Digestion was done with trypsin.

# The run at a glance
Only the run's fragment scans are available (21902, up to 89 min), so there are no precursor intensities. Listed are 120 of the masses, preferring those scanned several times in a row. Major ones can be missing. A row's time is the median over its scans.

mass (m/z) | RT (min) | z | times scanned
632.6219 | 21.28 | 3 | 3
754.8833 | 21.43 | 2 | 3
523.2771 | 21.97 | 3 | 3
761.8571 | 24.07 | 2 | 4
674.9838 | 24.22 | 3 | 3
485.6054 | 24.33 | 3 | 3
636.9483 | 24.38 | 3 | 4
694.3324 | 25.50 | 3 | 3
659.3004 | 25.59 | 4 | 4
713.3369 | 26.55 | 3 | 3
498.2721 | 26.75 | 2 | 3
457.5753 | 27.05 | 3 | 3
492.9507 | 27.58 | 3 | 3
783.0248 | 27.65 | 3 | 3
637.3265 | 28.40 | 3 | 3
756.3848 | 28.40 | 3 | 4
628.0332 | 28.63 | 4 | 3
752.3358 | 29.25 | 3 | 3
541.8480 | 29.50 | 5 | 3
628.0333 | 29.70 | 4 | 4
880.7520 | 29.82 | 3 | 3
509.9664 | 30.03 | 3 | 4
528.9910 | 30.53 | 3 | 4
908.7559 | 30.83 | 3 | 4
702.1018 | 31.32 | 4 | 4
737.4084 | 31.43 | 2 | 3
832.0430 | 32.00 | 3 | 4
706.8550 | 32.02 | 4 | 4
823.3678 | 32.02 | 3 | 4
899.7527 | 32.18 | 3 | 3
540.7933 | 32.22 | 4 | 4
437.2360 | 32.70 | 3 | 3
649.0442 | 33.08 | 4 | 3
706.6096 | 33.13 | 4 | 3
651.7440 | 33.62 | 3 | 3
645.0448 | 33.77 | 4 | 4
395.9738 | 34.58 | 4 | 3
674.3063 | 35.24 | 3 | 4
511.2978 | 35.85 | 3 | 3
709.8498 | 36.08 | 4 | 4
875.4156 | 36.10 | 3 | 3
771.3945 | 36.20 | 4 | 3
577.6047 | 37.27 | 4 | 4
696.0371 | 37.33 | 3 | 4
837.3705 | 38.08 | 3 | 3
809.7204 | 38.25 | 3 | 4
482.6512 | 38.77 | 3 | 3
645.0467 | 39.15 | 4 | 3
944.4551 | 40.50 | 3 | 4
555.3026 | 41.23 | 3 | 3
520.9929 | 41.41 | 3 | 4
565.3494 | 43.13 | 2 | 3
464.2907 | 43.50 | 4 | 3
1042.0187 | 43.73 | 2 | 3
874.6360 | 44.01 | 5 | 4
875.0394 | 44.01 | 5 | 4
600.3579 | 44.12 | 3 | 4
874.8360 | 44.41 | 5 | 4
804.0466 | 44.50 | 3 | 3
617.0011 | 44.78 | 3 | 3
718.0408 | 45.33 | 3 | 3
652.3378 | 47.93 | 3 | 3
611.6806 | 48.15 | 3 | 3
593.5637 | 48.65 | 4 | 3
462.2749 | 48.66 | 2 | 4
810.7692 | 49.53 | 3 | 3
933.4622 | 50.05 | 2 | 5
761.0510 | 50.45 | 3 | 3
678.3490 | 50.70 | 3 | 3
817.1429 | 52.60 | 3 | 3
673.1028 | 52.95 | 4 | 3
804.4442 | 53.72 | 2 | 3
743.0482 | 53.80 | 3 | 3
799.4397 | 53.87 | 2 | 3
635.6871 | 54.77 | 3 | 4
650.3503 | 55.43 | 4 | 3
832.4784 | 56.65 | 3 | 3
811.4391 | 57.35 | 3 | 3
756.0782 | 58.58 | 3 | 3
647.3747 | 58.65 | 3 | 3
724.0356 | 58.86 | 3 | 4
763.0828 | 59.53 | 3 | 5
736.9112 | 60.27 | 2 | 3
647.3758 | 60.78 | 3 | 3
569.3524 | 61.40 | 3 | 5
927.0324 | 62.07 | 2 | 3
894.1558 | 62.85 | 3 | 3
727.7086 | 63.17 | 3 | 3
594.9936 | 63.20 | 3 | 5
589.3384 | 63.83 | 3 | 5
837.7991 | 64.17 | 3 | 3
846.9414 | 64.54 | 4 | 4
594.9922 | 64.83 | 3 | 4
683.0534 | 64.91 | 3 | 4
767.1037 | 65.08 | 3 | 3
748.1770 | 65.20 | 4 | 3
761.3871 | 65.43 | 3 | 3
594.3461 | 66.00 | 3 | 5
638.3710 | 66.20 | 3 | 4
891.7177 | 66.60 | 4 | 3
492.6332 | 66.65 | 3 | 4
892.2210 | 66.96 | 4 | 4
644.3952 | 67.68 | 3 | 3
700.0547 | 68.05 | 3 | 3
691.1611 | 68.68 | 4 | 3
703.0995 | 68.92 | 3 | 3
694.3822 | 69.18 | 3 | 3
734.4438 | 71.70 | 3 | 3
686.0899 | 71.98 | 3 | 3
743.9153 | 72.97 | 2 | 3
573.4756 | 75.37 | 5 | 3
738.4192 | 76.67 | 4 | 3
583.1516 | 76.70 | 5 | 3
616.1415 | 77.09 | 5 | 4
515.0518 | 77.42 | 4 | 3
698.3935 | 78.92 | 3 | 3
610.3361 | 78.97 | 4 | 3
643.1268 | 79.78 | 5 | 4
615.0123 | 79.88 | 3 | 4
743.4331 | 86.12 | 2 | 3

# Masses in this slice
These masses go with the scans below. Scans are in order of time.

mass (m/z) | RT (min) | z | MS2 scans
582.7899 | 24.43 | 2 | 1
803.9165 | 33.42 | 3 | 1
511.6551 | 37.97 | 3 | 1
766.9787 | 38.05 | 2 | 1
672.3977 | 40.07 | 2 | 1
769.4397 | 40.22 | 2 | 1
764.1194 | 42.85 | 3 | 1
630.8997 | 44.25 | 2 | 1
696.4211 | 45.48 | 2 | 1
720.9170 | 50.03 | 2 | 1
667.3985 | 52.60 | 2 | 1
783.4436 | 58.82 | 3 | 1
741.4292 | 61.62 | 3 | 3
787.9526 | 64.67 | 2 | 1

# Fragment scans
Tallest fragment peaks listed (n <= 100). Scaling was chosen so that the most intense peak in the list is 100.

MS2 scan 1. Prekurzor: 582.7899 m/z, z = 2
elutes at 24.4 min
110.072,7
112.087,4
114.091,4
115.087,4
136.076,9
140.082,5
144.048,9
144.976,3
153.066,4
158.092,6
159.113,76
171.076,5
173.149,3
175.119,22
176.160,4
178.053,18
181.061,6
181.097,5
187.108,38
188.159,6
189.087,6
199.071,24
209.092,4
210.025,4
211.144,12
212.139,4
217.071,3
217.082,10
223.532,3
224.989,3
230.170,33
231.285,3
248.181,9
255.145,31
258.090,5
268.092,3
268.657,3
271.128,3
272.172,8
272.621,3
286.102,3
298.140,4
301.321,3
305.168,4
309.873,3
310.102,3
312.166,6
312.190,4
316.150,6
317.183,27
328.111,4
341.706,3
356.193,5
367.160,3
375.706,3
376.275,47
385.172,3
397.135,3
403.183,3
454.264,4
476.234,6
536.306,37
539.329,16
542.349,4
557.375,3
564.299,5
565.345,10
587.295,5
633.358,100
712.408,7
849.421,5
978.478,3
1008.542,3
Likeliest peptide: SVESEPC(cam)K(tmt) [0.99]
Annotation:
ion	m/z
a2	159.11
b2	187.11
int(ES-CO)	189.09
int(ES-H2O)	199.07
int(ES)	217.08
tag ion	230.17
int(PC(cam))	258.09
b3-H2O	298.14
b3	316.15
y1	376.28
b4-H2O	385.17
b4	403.18
y2	536.31
y3	633.36
y6	978.48

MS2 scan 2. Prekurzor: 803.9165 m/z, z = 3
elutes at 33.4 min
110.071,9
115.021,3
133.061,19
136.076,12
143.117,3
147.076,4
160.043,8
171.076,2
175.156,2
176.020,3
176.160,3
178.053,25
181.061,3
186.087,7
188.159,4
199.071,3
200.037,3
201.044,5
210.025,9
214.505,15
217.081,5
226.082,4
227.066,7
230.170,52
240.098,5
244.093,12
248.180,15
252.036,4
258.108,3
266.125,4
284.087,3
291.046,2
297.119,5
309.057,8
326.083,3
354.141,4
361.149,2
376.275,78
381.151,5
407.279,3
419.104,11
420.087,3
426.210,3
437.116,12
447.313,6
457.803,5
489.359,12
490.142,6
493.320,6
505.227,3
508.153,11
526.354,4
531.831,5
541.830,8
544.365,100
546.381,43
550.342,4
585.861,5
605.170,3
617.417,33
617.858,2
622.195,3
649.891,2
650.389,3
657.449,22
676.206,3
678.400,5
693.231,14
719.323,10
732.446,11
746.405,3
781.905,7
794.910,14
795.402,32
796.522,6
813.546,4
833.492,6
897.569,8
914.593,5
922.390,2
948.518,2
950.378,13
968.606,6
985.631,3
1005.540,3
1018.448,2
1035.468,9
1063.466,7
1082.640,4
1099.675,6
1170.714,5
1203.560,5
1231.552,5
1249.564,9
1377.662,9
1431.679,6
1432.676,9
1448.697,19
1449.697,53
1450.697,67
Likeliest peptide: unassigned

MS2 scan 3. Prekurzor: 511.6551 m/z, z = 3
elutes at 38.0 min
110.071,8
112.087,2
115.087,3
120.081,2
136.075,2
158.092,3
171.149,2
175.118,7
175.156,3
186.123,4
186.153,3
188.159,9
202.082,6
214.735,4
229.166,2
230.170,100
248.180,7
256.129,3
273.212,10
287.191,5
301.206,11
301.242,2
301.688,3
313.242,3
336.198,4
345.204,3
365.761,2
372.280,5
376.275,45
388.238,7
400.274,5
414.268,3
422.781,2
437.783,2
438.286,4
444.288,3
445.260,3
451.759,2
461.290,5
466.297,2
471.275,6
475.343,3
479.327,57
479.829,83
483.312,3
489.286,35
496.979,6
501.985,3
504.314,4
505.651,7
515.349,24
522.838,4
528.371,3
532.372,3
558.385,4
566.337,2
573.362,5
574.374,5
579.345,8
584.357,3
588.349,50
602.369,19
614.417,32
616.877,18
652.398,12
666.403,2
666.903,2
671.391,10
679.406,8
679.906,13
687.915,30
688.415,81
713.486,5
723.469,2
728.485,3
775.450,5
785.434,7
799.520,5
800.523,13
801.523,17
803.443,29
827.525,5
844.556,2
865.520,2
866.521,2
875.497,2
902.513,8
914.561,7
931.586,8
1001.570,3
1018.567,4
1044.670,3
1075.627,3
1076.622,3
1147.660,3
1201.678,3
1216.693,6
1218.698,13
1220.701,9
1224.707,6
Likeliest peptide: (tmt)-ASTISNVVRK(tmt) [0.99]
Annotation:
ion	m/z
Imm-R-NH3	112.09
tag ion	230.17
a1	273.21
b1	301.21
y4++	365.76
y1	376.28
b2	388.24
y5-NH3++	414.27
y5++	422.78
a3	461.29
y6++	466.30
b3-H2O	471.28
b3	489.29
parent-H2O+++	505.65
y2-NH3	515.35
y7++	522.84
y2	532.37
y8++	573.36
a4	574.37
b9++	579.35
b4-H2O	584.36
b4	602.37
y3-NH3	614.42
y9++	616.88
b5-H2O	671.39
y4-NH3	713.49
a6	775.45
b6-H2O	785.43
b6	803.44
y5-NH3	827.53
y5	844.56
b7	902.51
y6-NH3	914.56
y6	931.59
y7	1044.67

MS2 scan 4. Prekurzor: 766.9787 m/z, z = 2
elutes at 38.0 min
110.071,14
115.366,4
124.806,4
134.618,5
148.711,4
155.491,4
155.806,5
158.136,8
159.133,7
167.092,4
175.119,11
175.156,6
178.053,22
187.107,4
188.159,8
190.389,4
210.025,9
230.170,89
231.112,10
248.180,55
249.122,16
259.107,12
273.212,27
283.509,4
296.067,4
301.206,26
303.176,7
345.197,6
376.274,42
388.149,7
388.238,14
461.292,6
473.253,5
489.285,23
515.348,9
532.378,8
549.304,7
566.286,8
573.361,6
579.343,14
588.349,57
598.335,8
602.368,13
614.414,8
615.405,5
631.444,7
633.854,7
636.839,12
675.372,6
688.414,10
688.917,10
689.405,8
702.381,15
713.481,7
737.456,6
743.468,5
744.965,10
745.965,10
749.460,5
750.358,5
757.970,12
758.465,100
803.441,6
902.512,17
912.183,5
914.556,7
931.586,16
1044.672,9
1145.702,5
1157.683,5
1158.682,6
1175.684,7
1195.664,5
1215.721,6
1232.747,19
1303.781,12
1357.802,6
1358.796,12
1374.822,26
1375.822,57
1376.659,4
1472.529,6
Same neutral mass as scan 3, in a different charge state and at about the same time. The peaks in common include scan 3's b6, b7, b9++, y1, y2, y6, y7 and y8++.
Likeliest peptide: (tmt)-ASTISNVVRK(tmt) [0.99]
Annotation:
ion	m/z
tag ion	230.17
a1	273.21
b1	301.21
y1	376.27
b2	388.24
a3	461.29
b3	489.29
y2-NH3	515.35
y2	532.38
y8++	573.36
b9++	579.34
b4	602.37
y3-NH3	614.41
y3	631.44
b5	689.41
y4-NH3	713.48
parent-H2O++	757.97
parent-NH3++	758.47
b6	803.44
b7	902.51
y6-NH3	914.56
y6	931.59
y7	1044.67
b9	1157.68
b9 M+1	1158.68
y9-NH3	1215.72
y9	1232.75

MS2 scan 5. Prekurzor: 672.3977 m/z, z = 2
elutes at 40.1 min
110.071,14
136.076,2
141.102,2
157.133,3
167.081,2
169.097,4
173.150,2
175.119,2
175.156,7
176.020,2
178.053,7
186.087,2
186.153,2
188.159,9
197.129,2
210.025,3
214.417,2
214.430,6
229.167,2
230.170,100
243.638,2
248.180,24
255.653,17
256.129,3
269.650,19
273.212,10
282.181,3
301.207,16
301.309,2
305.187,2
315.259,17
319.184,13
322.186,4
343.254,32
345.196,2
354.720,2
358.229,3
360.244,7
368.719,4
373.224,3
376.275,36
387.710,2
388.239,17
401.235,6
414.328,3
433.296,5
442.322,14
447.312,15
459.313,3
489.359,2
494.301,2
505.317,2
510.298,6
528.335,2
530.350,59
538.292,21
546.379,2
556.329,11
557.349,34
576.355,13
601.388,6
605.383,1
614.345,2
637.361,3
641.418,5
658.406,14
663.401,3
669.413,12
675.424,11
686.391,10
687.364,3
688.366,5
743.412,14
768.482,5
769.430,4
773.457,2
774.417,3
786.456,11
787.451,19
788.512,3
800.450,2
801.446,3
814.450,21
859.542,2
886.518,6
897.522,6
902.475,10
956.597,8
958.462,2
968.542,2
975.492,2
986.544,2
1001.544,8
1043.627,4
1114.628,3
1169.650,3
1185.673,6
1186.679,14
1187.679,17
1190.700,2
Likeliest peptide: (tmt)-LVDEGAPGK(tmt) [0.99]
Annotation:
ion	m/z
tag ion	230.17
a1	315.26
b1	343.25
y1	376.28
a2	414.33
y2	433.30
b2	442.32
y3	530.35
b3	557.35
y4	601.39
y5	658.41
parent-H2O++	663.40
b4	686.39
b5	743.41
a6	786.46
y6	787.45
b6	814.45
y7	902.48
y8	1001.54

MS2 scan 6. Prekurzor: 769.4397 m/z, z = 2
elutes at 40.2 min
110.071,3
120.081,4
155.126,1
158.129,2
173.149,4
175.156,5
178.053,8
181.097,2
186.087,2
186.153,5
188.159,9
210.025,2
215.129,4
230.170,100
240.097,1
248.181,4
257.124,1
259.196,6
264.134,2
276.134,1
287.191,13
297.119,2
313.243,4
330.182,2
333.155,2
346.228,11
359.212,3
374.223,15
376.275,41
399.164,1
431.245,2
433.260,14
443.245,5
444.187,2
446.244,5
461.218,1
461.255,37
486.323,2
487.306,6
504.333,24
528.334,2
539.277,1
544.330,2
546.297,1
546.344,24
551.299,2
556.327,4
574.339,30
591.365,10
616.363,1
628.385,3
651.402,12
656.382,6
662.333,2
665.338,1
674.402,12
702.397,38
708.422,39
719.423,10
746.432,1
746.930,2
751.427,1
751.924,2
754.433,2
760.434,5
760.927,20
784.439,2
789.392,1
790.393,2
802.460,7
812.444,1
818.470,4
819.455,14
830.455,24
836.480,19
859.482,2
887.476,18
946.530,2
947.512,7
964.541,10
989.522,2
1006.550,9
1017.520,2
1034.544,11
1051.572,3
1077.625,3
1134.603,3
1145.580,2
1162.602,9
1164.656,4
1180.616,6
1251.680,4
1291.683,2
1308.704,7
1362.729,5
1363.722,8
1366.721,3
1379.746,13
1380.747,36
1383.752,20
Likeliest peptide: (tmt)-GSSLQQGFQK(tmt) [0.99]
Annotation:
ion	m/z
Imm-F	120.08
int(QG)	186.09
tag ion	230.17
int(QQ)	257.12
a1	259.20
int(FQ)	276.13
b1	287.19
int(QGF)	333.16
a2	346.23
b2	374.22
y1	376.28
a3	433.26
b3-H2O	443.25
b3	461.26
y2-H2O	486.32
y2-NH3	487.31
y2	504.33
a4	546.34
b4-H2O	556.33
b4	574.34
y3	651.40
a5	674.40
b5	702.40
y4	708.42
parent-H2O++	760.43
parent-NH3++	760.93
a6	802.46
b6-H2O	812.44
y5-NH3	819.46
b6	830.46
y5	836.48
a7	859.48
b7	887.48
y6-NH3	947.51
y6	964.54
a8	1006.55
b8-NH3	1017.52
b8	1034.54
y7	1077.63
a9	1134.60
b9-NH3	1145.58
b9	1162.60
y8	1164.66
y9	1251.68

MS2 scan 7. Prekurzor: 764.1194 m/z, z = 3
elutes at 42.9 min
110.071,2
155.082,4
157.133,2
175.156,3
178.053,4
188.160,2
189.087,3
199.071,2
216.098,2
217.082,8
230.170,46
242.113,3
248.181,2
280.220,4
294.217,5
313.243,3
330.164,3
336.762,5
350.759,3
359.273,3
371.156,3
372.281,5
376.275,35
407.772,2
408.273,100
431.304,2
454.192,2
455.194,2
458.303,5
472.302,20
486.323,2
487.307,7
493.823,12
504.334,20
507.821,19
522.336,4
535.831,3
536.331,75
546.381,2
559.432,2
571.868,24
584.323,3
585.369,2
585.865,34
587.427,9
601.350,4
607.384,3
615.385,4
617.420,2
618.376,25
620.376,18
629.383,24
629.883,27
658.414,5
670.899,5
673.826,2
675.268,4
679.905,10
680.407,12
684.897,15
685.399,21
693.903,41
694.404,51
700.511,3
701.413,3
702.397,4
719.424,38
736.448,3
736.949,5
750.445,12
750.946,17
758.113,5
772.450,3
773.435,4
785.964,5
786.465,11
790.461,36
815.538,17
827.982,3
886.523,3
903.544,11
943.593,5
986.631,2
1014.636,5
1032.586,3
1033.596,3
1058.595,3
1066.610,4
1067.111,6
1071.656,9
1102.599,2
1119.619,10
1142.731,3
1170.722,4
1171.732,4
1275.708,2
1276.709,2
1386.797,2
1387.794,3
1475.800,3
Likeliest peptide: (tmt)-K(tmt)LDQAGVSELATNQK(tmt) with an M+1 precursor [0.99]
Annotation:
ion	m/z
int(SE-CO)	189.09
int(SE-H2O)	199.07
int(TN)	216.10
int(SE)	217.08
tag ion	230.17
b1++	294.22
int(SEL)	330.16
b2++	350.76
y1	376.28
b3++	408.27
b4++	472.30
y2-H2O	486.32
y2-NH3	487.31
y2	504.33
b5++	507.82
b6++	536.33
a1	559.43
b7++	585.87
b1	587.43
y3-NH3	601.35
y3	618.38
b8-H2O++	620.38
b8++	629.38
b8++ M+1	629.88
b9-H2O++	684.90
b9-H2O++ M+1	685.40
b9++	693.90
b9++ M+1	694.40
b2	700.51
y4-H2O	701.41
y4-NH3	702.40
y4	719.42
b10++	750.45
b10++ M+1	750.95
parent-NH3+++	758.11
y5-H2O	772.45
y5-NH3	773.44
b11++	785.96
b11++ M+1	786.47
y5	790.46
b3	815.54
y6-NH3	886.52
y6	903.54
b4	943.59
b5	1014.64
y7	1032.59
y7 M+1	1033.60
b6	1071.66
y8-NH3	1102.60
y8	1119.62
a7	1142.73
b7	1170.72
b7 M+1	1171.73
y10	1275.71
y10 M+1	1276.71
b9	1386.80
b9 M+1	1387.79

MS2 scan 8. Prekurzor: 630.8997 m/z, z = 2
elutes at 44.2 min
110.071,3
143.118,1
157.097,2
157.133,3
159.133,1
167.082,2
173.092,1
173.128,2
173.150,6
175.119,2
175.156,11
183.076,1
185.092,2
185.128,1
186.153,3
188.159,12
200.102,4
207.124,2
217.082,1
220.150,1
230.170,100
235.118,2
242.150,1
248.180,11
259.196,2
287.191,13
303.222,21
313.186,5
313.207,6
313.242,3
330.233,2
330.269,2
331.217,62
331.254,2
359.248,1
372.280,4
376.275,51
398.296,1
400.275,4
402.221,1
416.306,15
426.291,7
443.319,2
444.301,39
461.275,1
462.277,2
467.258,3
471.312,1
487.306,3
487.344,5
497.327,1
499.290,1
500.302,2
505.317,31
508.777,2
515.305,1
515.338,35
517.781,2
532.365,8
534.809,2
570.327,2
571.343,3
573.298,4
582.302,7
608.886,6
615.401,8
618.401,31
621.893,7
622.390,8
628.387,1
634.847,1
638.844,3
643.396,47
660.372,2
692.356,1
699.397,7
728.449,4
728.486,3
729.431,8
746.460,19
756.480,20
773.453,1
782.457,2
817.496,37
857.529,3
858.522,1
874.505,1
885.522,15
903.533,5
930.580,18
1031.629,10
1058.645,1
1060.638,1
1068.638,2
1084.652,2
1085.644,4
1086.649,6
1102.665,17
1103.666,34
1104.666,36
Likeliest peptide: (tmt)-TIAQLEK(tmt) [0.99]
Annotation:
ion	m/z
int(IA-CO)	157.13
int(IA)	185.13
int(AQ)	200.10
tag ion	230.17
int(QL)	242.15
a1	303.22
int(IAQ)	313.19
b1	331.22
y1-NH3	359.25
y1	376.28
a2	416.31
b2-H2O	426.29
b2	444.30
y2-H2O	487.31
a3	487.34
b3-H2O	497.33
y2	505.32
b3	515.34
a4	615.40
y3	618.40
parent-H2O++	621.89
parent-NH3++	622.39
b4	643.40
y4-H2O	728.45
a5	728.49
y4-NH3	729.43
y4	746.46
b5	756.48
y5	817.50
a6	857.53
b6	885.52
y6	930.58

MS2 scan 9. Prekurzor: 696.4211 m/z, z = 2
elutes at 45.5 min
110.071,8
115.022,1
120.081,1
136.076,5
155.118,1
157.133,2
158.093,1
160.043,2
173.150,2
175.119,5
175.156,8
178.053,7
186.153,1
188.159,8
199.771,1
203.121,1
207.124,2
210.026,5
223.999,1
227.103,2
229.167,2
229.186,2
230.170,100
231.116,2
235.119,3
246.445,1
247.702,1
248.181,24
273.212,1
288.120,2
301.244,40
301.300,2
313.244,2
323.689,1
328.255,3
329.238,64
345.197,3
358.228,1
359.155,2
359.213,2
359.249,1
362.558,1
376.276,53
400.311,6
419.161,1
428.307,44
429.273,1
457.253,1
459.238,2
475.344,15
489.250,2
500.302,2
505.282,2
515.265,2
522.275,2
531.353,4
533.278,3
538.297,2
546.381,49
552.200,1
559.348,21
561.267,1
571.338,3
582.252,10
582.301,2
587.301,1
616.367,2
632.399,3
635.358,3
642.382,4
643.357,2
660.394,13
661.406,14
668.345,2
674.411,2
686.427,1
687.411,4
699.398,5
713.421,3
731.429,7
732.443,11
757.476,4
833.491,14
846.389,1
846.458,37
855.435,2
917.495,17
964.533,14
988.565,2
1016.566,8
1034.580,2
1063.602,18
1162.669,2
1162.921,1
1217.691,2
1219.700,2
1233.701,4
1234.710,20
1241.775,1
Likeliest peptide: (tmt)-VVMTADAVK(tmt) [0.99]
Annotation:
ion	m/z
int(VM-CO)	203.12
tag ion	230.17
int(VM)	231.12
int(TAD)	288.12
a1	301.24
b1	329.24
int(TADA)	359.16
y1-NH3	359.25
y1	376.28
a2	400.31
int(MTAD)	419.16
b2	428.31
y2	475.34
a3	531.35
y3	546.38
b3	559.35
a4	632.40
b4-H2O	642.38
b4	660.39
y4	661.41
parent-H2O++	687.41
b5-H2O	713.42
b5	731.43
y5	732.44
y6	833.49
b6	846.46
b7	917.50
y7	964.53
a8	988.57
b8	1016.57
y8	1063.60

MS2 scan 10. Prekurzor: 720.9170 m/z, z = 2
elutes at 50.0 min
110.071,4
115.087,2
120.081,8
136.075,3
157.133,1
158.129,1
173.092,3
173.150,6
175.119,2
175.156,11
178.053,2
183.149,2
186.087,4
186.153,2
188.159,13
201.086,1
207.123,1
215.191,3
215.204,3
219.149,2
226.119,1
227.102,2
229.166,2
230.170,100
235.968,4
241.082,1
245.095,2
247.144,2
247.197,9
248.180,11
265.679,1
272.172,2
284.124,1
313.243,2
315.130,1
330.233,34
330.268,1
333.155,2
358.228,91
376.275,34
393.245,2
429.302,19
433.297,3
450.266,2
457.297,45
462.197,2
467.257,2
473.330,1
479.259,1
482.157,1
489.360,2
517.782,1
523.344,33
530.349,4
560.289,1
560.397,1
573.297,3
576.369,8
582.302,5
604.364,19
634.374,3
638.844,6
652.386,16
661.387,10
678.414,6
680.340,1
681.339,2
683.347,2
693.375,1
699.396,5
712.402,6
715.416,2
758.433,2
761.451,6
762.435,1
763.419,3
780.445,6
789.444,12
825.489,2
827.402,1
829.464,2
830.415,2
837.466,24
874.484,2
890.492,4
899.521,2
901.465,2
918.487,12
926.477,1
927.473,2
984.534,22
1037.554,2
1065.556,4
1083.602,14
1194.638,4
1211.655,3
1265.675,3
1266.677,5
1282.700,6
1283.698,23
Likeliest peptide: (tmt)-QVFGQEFK(tmt) [0.99]
Annotation:
ion	m/z
Imm-F	120.08
int(GQ)	186.09
int(VF-CO)	219.15
tag ion	230.17
int(VF)	247.14
int(GQE)	315.13
a1	330.23
int(FGQ)	333.16
b1	358.23
y1	376.28
a2	429.30
b2	457.30
int(FGQE)	462.20
y2	523.34
a3	576.37
b3	604.36
y3-H2O	634.37
y3	652.39
b4	661.39
parent-NH3++	712.40
a5	761.45
y4-H2O	762.44
y4-NH3	763.42
y4	780.45
b5	789.44
y5	837.47
a6	890.49
b6-NH3	901.47
b6	918.49
y6	984.53
a7	1037.55
b7	1065.56
y7	1083.60

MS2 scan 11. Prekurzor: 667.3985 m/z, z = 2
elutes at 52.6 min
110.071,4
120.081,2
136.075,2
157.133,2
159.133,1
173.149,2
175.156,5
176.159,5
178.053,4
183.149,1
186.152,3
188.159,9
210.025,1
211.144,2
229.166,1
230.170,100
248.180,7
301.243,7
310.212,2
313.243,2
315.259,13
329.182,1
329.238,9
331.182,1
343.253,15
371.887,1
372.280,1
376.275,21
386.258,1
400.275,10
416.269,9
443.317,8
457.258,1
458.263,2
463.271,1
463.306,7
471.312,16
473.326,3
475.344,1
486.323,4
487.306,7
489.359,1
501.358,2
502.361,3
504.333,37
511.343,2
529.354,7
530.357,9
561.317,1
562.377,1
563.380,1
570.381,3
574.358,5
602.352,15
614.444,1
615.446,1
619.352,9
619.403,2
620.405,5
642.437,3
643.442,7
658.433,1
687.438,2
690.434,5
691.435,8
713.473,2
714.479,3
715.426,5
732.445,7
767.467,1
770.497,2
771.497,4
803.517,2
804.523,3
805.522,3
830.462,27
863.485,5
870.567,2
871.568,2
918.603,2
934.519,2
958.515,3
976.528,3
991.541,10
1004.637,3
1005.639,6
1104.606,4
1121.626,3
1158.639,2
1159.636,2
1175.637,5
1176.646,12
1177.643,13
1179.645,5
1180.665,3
Likeliest peptide: (tmt)-LGAMLDQK(tmt) [0.99]
Annotation:
ion	m/z
tag ion	230.17
a1	315.26
b1	343.25
a2	372.28
y1	376.28
b2	400.28
a3	443.32
b3	471.31
y2-H2O	486.32
y2-NH3	487.31
y2	504.33
a4	574.36
b4	602.35
y4	732.45
b6	830.46
y5	863.49
y6	934.52
b7	958.52
y7	991.54
Looks chimeric with: (tmt)-VSLIAGVSK(tmt)/2 at m/z 666.44, with b2 416.27, y2 463.31, b3 529.35, y3 562.38, b4 642.44, y5 690.43, b5 713.47, b6 770.50, y6 803.52

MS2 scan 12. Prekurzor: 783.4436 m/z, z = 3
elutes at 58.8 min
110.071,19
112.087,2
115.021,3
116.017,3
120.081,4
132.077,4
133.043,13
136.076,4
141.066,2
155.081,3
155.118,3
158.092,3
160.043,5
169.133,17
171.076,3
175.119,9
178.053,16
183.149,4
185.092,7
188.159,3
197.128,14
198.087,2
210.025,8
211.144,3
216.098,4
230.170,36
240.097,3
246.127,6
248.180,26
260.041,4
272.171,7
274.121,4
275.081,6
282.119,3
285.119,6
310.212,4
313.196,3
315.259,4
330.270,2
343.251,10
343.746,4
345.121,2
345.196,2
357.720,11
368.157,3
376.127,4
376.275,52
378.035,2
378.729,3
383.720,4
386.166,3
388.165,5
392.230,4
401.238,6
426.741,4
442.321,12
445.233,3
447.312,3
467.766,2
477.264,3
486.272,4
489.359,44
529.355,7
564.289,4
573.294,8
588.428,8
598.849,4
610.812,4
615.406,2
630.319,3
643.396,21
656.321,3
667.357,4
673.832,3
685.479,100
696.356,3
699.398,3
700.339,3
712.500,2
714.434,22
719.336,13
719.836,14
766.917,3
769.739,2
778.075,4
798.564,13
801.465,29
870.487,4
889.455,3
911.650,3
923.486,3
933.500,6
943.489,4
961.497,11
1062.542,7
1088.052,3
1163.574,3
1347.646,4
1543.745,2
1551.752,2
Likeliest peptide: (tmt)-IVSNASC(cam)TTNC(cam)IIPVIK(tmt) [0.99]
Annotation:
ion	m/z
Imm-C(cam)	133.04
int(PV-CO)	169.13
int(IP-CO)	183.15
int(PV)	197.13
int(TN-H2O)	198.09
int(IP)	211.14
int(TN)	216.10
tag ion	230.17
int(C(cam)I-CO)	246.13
int(C(cam)I)	274.12
int(NC(cam))	275.08
int(IPV)	310.21
a1	315.26
b1	343.25
int(TNC(cam))	376.13
y1	376.28
int(NC(cam)I)	388.17
b2	442.32
y2	489.36
b3	529.36
y3	588.43
a4	615.41
b4	643.40
y4	685.48
b5	714.43
y5	798.56
b6	801.47
y6	911.65
a7	933.50
b7-H2O	943.49
b7	961.50
b8	1062.54

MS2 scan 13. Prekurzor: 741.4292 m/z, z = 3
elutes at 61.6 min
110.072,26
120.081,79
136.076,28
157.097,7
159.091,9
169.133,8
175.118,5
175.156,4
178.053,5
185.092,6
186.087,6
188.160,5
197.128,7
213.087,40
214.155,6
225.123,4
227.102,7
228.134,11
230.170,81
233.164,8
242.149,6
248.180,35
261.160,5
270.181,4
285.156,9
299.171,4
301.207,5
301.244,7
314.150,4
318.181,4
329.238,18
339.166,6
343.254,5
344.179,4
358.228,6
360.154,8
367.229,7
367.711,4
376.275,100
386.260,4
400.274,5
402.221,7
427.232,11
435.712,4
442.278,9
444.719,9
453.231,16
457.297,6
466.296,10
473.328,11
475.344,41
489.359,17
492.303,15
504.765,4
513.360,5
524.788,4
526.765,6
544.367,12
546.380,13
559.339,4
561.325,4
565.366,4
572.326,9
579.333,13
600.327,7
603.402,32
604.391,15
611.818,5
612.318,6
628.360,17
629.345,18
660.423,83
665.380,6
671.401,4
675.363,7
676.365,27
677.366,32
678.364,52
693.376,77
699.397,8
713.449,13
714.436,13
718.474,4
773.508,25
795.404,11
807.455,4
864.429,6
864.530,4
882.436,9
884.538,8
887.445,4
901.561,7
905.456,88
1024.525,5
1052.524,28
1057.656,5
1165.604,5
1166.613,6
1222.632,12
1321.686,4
Likeliest peptide: (tmt)-VYSNPDFIGVQLGGAVK(tmt) [0.90]
Annotation:
ion	m/z
Imm-F	120.08
Imm-Y	136.08
int(GV)	157.10
int(PD-CO)	185.09
int(GGA)	186.09
int(PD)	213.09
int(QL-CO)	214.16
int(VQ)	228.13
tag ion	230.17
int(FI-CO)	233.16
int(QL)	242.15
int(FI)	261.16
int(IGV)	270.18
int(GVQ)	285.16
int(QLG)	299.17
a1	301.24
int(FIG)	318.18
b1	329.24
int(PDF)	360.15
y1	376.28
y2	475.34
b2	492.30
y3	546.38
b3-H2O	561.33
b3	579.33
y4	603.40
y5	660.42
a4	665.38
b4-H2O	675.36
b4	693.38
y6	773.51
y7-NH3	884.54
b6-H2O	887.45
y7	901.56
b6	905.46
a7	1024.53
b7	1052.52
y9	1057.66
b8	1165.60
b8 M+1	1166.61
b9	1222.63
b10	1321.69

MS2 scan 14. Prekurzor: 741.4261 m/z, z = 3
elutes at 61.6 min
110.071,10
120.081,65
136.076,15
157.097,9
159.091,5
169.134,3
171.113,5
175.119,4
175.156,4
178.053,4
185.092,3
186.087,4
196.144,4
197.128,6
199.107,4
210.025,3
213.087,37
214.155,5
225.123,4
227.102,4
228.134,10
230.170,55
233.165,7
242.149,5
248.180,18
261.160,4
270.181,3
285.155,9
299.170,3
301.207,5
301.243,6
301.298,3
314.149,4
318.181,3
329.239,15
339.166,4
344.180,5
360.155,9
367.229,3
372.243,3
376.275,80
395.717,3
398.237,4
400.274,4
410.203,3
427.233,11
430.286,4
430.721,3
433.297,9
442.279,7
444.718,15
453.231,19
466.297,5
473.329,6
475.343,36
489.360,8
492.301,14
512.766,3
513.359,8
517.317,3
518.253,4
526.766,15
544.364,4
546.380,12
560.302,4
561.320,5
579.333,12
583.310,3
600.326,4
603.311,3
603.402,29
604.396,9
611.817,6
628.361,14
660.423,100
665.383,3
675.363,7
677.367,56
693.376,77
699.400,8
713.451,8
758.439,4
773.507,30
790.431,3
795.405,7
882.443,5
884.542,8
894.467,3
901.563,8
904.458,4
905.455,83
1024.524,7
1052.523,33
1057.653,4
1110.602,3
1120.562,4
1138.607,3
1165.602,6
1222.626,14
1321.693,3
The same precursor as scan 13 and at about the same time. Recurring here: scan 13's y1, y2, y3, y4, y5, y6, y7 and y9.
Likeliest peptide: (tmt)-VYSNPDFIGVQLGGAVK(tmt) [0.99]
Annotation:
ion	m/z
Imm-F	120.08
Imm-Y	136.08
int(GV)	157.10
int(IG)	171.11
int(PD-CO)	185.09
int(GGA)	186.09
int(PD)	213.09
int(QL-CO)	214.16
int(VQ)	228.13
tag ion	230.17
int(FI-CO)	233.17
int(QL)	242.15
int(FI)	261.16
int(IGV)	270.18
int(GVQ)	285.16
int(QLG)	299.17
a1	301.24
int(FIG)	318.18
b1	329.24
int(PDF)	360.16
y1	376.28
int(IGVQ)	398.24
y2	475.34
b2	492.30
y3	546.38
b3-H2O	561.32
b3	579.33
y4	603.40
y5	660.42
a4	665.38
b4-H2O	675.36
b4	693.38
y6	773.51
b5	790.43
y7-NH3	884.54
y7	901.56
b6	905.46
a7	1024.52
b7	1052.52
y9	1057.65
b8	1165.60
b9	1222.63
b10	1321.69

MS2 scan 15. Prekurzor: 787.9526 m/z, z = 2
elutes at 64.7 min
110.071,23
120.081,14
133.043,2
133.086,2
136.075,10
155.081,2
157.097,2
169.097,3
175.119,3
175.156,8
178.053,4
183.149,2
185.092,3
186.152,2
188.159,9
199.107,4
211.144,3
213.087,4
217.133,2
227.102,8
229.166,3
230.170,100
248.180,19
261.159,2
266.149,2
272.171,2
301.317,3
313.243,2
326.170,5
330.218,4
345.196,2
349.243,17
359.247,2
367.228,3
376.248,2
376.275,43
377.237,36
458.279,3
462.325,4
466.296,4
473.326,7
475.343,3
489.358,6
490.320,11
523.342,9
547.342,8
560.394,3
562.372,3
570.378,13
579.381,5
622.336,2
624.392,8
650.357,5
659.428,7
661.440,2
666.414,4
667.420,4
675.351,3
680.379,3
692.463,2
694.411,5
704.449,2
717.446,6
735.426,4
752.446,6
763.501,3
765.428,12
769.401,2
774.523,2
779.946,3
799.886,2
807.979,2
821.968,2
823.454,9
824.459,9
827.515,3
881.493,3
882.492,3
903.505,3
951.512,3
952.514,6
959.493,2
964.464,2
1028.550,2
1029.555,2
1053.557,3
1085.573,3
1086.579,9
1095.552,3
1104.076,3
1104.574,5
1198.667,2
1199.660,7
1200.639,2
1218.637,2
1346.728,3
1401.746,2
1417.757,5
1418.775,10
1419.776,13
Likeliest peptide: (tmt)-FLGFEQTFK(tmt) [0.99]
Annotation:
ion	m/z
Imm-F	120.08
tag ion	230.17
a1	349.24
y1-NH3	359.25
y1	376.28
b1	377.24
a2	462.33
b2	490.32
y2	523.34
b3	547.34
y3	624.39
a4	666.41
b4	694.41
y4-NH3	735.43
y4	752.45
b5	823.45
y5	881.49
y5 M+1	882.49
b6	951.51
y6	1028.55
y6 M+1	1029.56
y7	1085.57
y8	1198.67
Looks chimeric with: (tmt)-FASSFYGPFREAAGSALK(tmt)/3 at m/z 788.76, with y2 489.36, y3 560.39, b4 622.34, y5 704.45, b5 769.40

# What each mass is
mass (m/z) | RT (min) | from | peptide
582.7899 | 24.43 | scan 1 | SVESEPC(cam)K(tmt)
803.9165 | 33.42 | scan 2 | unknown
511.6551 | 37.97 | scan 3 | (tmt)-ASTISNVVRK(tmt)
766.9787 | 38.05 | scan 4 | (tmt)-ASTISNVVRK(tmt)
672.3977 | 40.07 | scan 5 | (tmt)-LVDEGAPGK(tmt)
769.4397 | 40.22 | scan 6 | (tmt)-GSSLQQGFQK(tmt)
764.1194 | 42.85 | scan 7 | (tmt)-K(tmt)LDQAGVSELATNQK(tmt) with an M+1 precursor
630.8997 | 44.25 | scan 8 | (tmt)-TIAQLEK(tmt)
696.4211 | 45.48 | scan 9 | (tmt)-VVMTADAVK(tmt)
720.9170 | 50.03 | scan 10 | (tmt)-QVFGQEFK(tmt)
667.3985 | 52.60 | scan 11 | (tmt)-LGAMLDQK(tmt)
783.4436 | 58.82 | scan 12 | (tmt)-IVSNASC(cam)TTNC(cam)IIPVIK(tmt)
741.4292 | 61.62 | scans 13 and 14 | (tmt)-VYSNPDFIGVQLGGAVK(tmt)
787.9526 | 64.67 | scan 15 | (tmt)-FLGFEQTFK(tmt)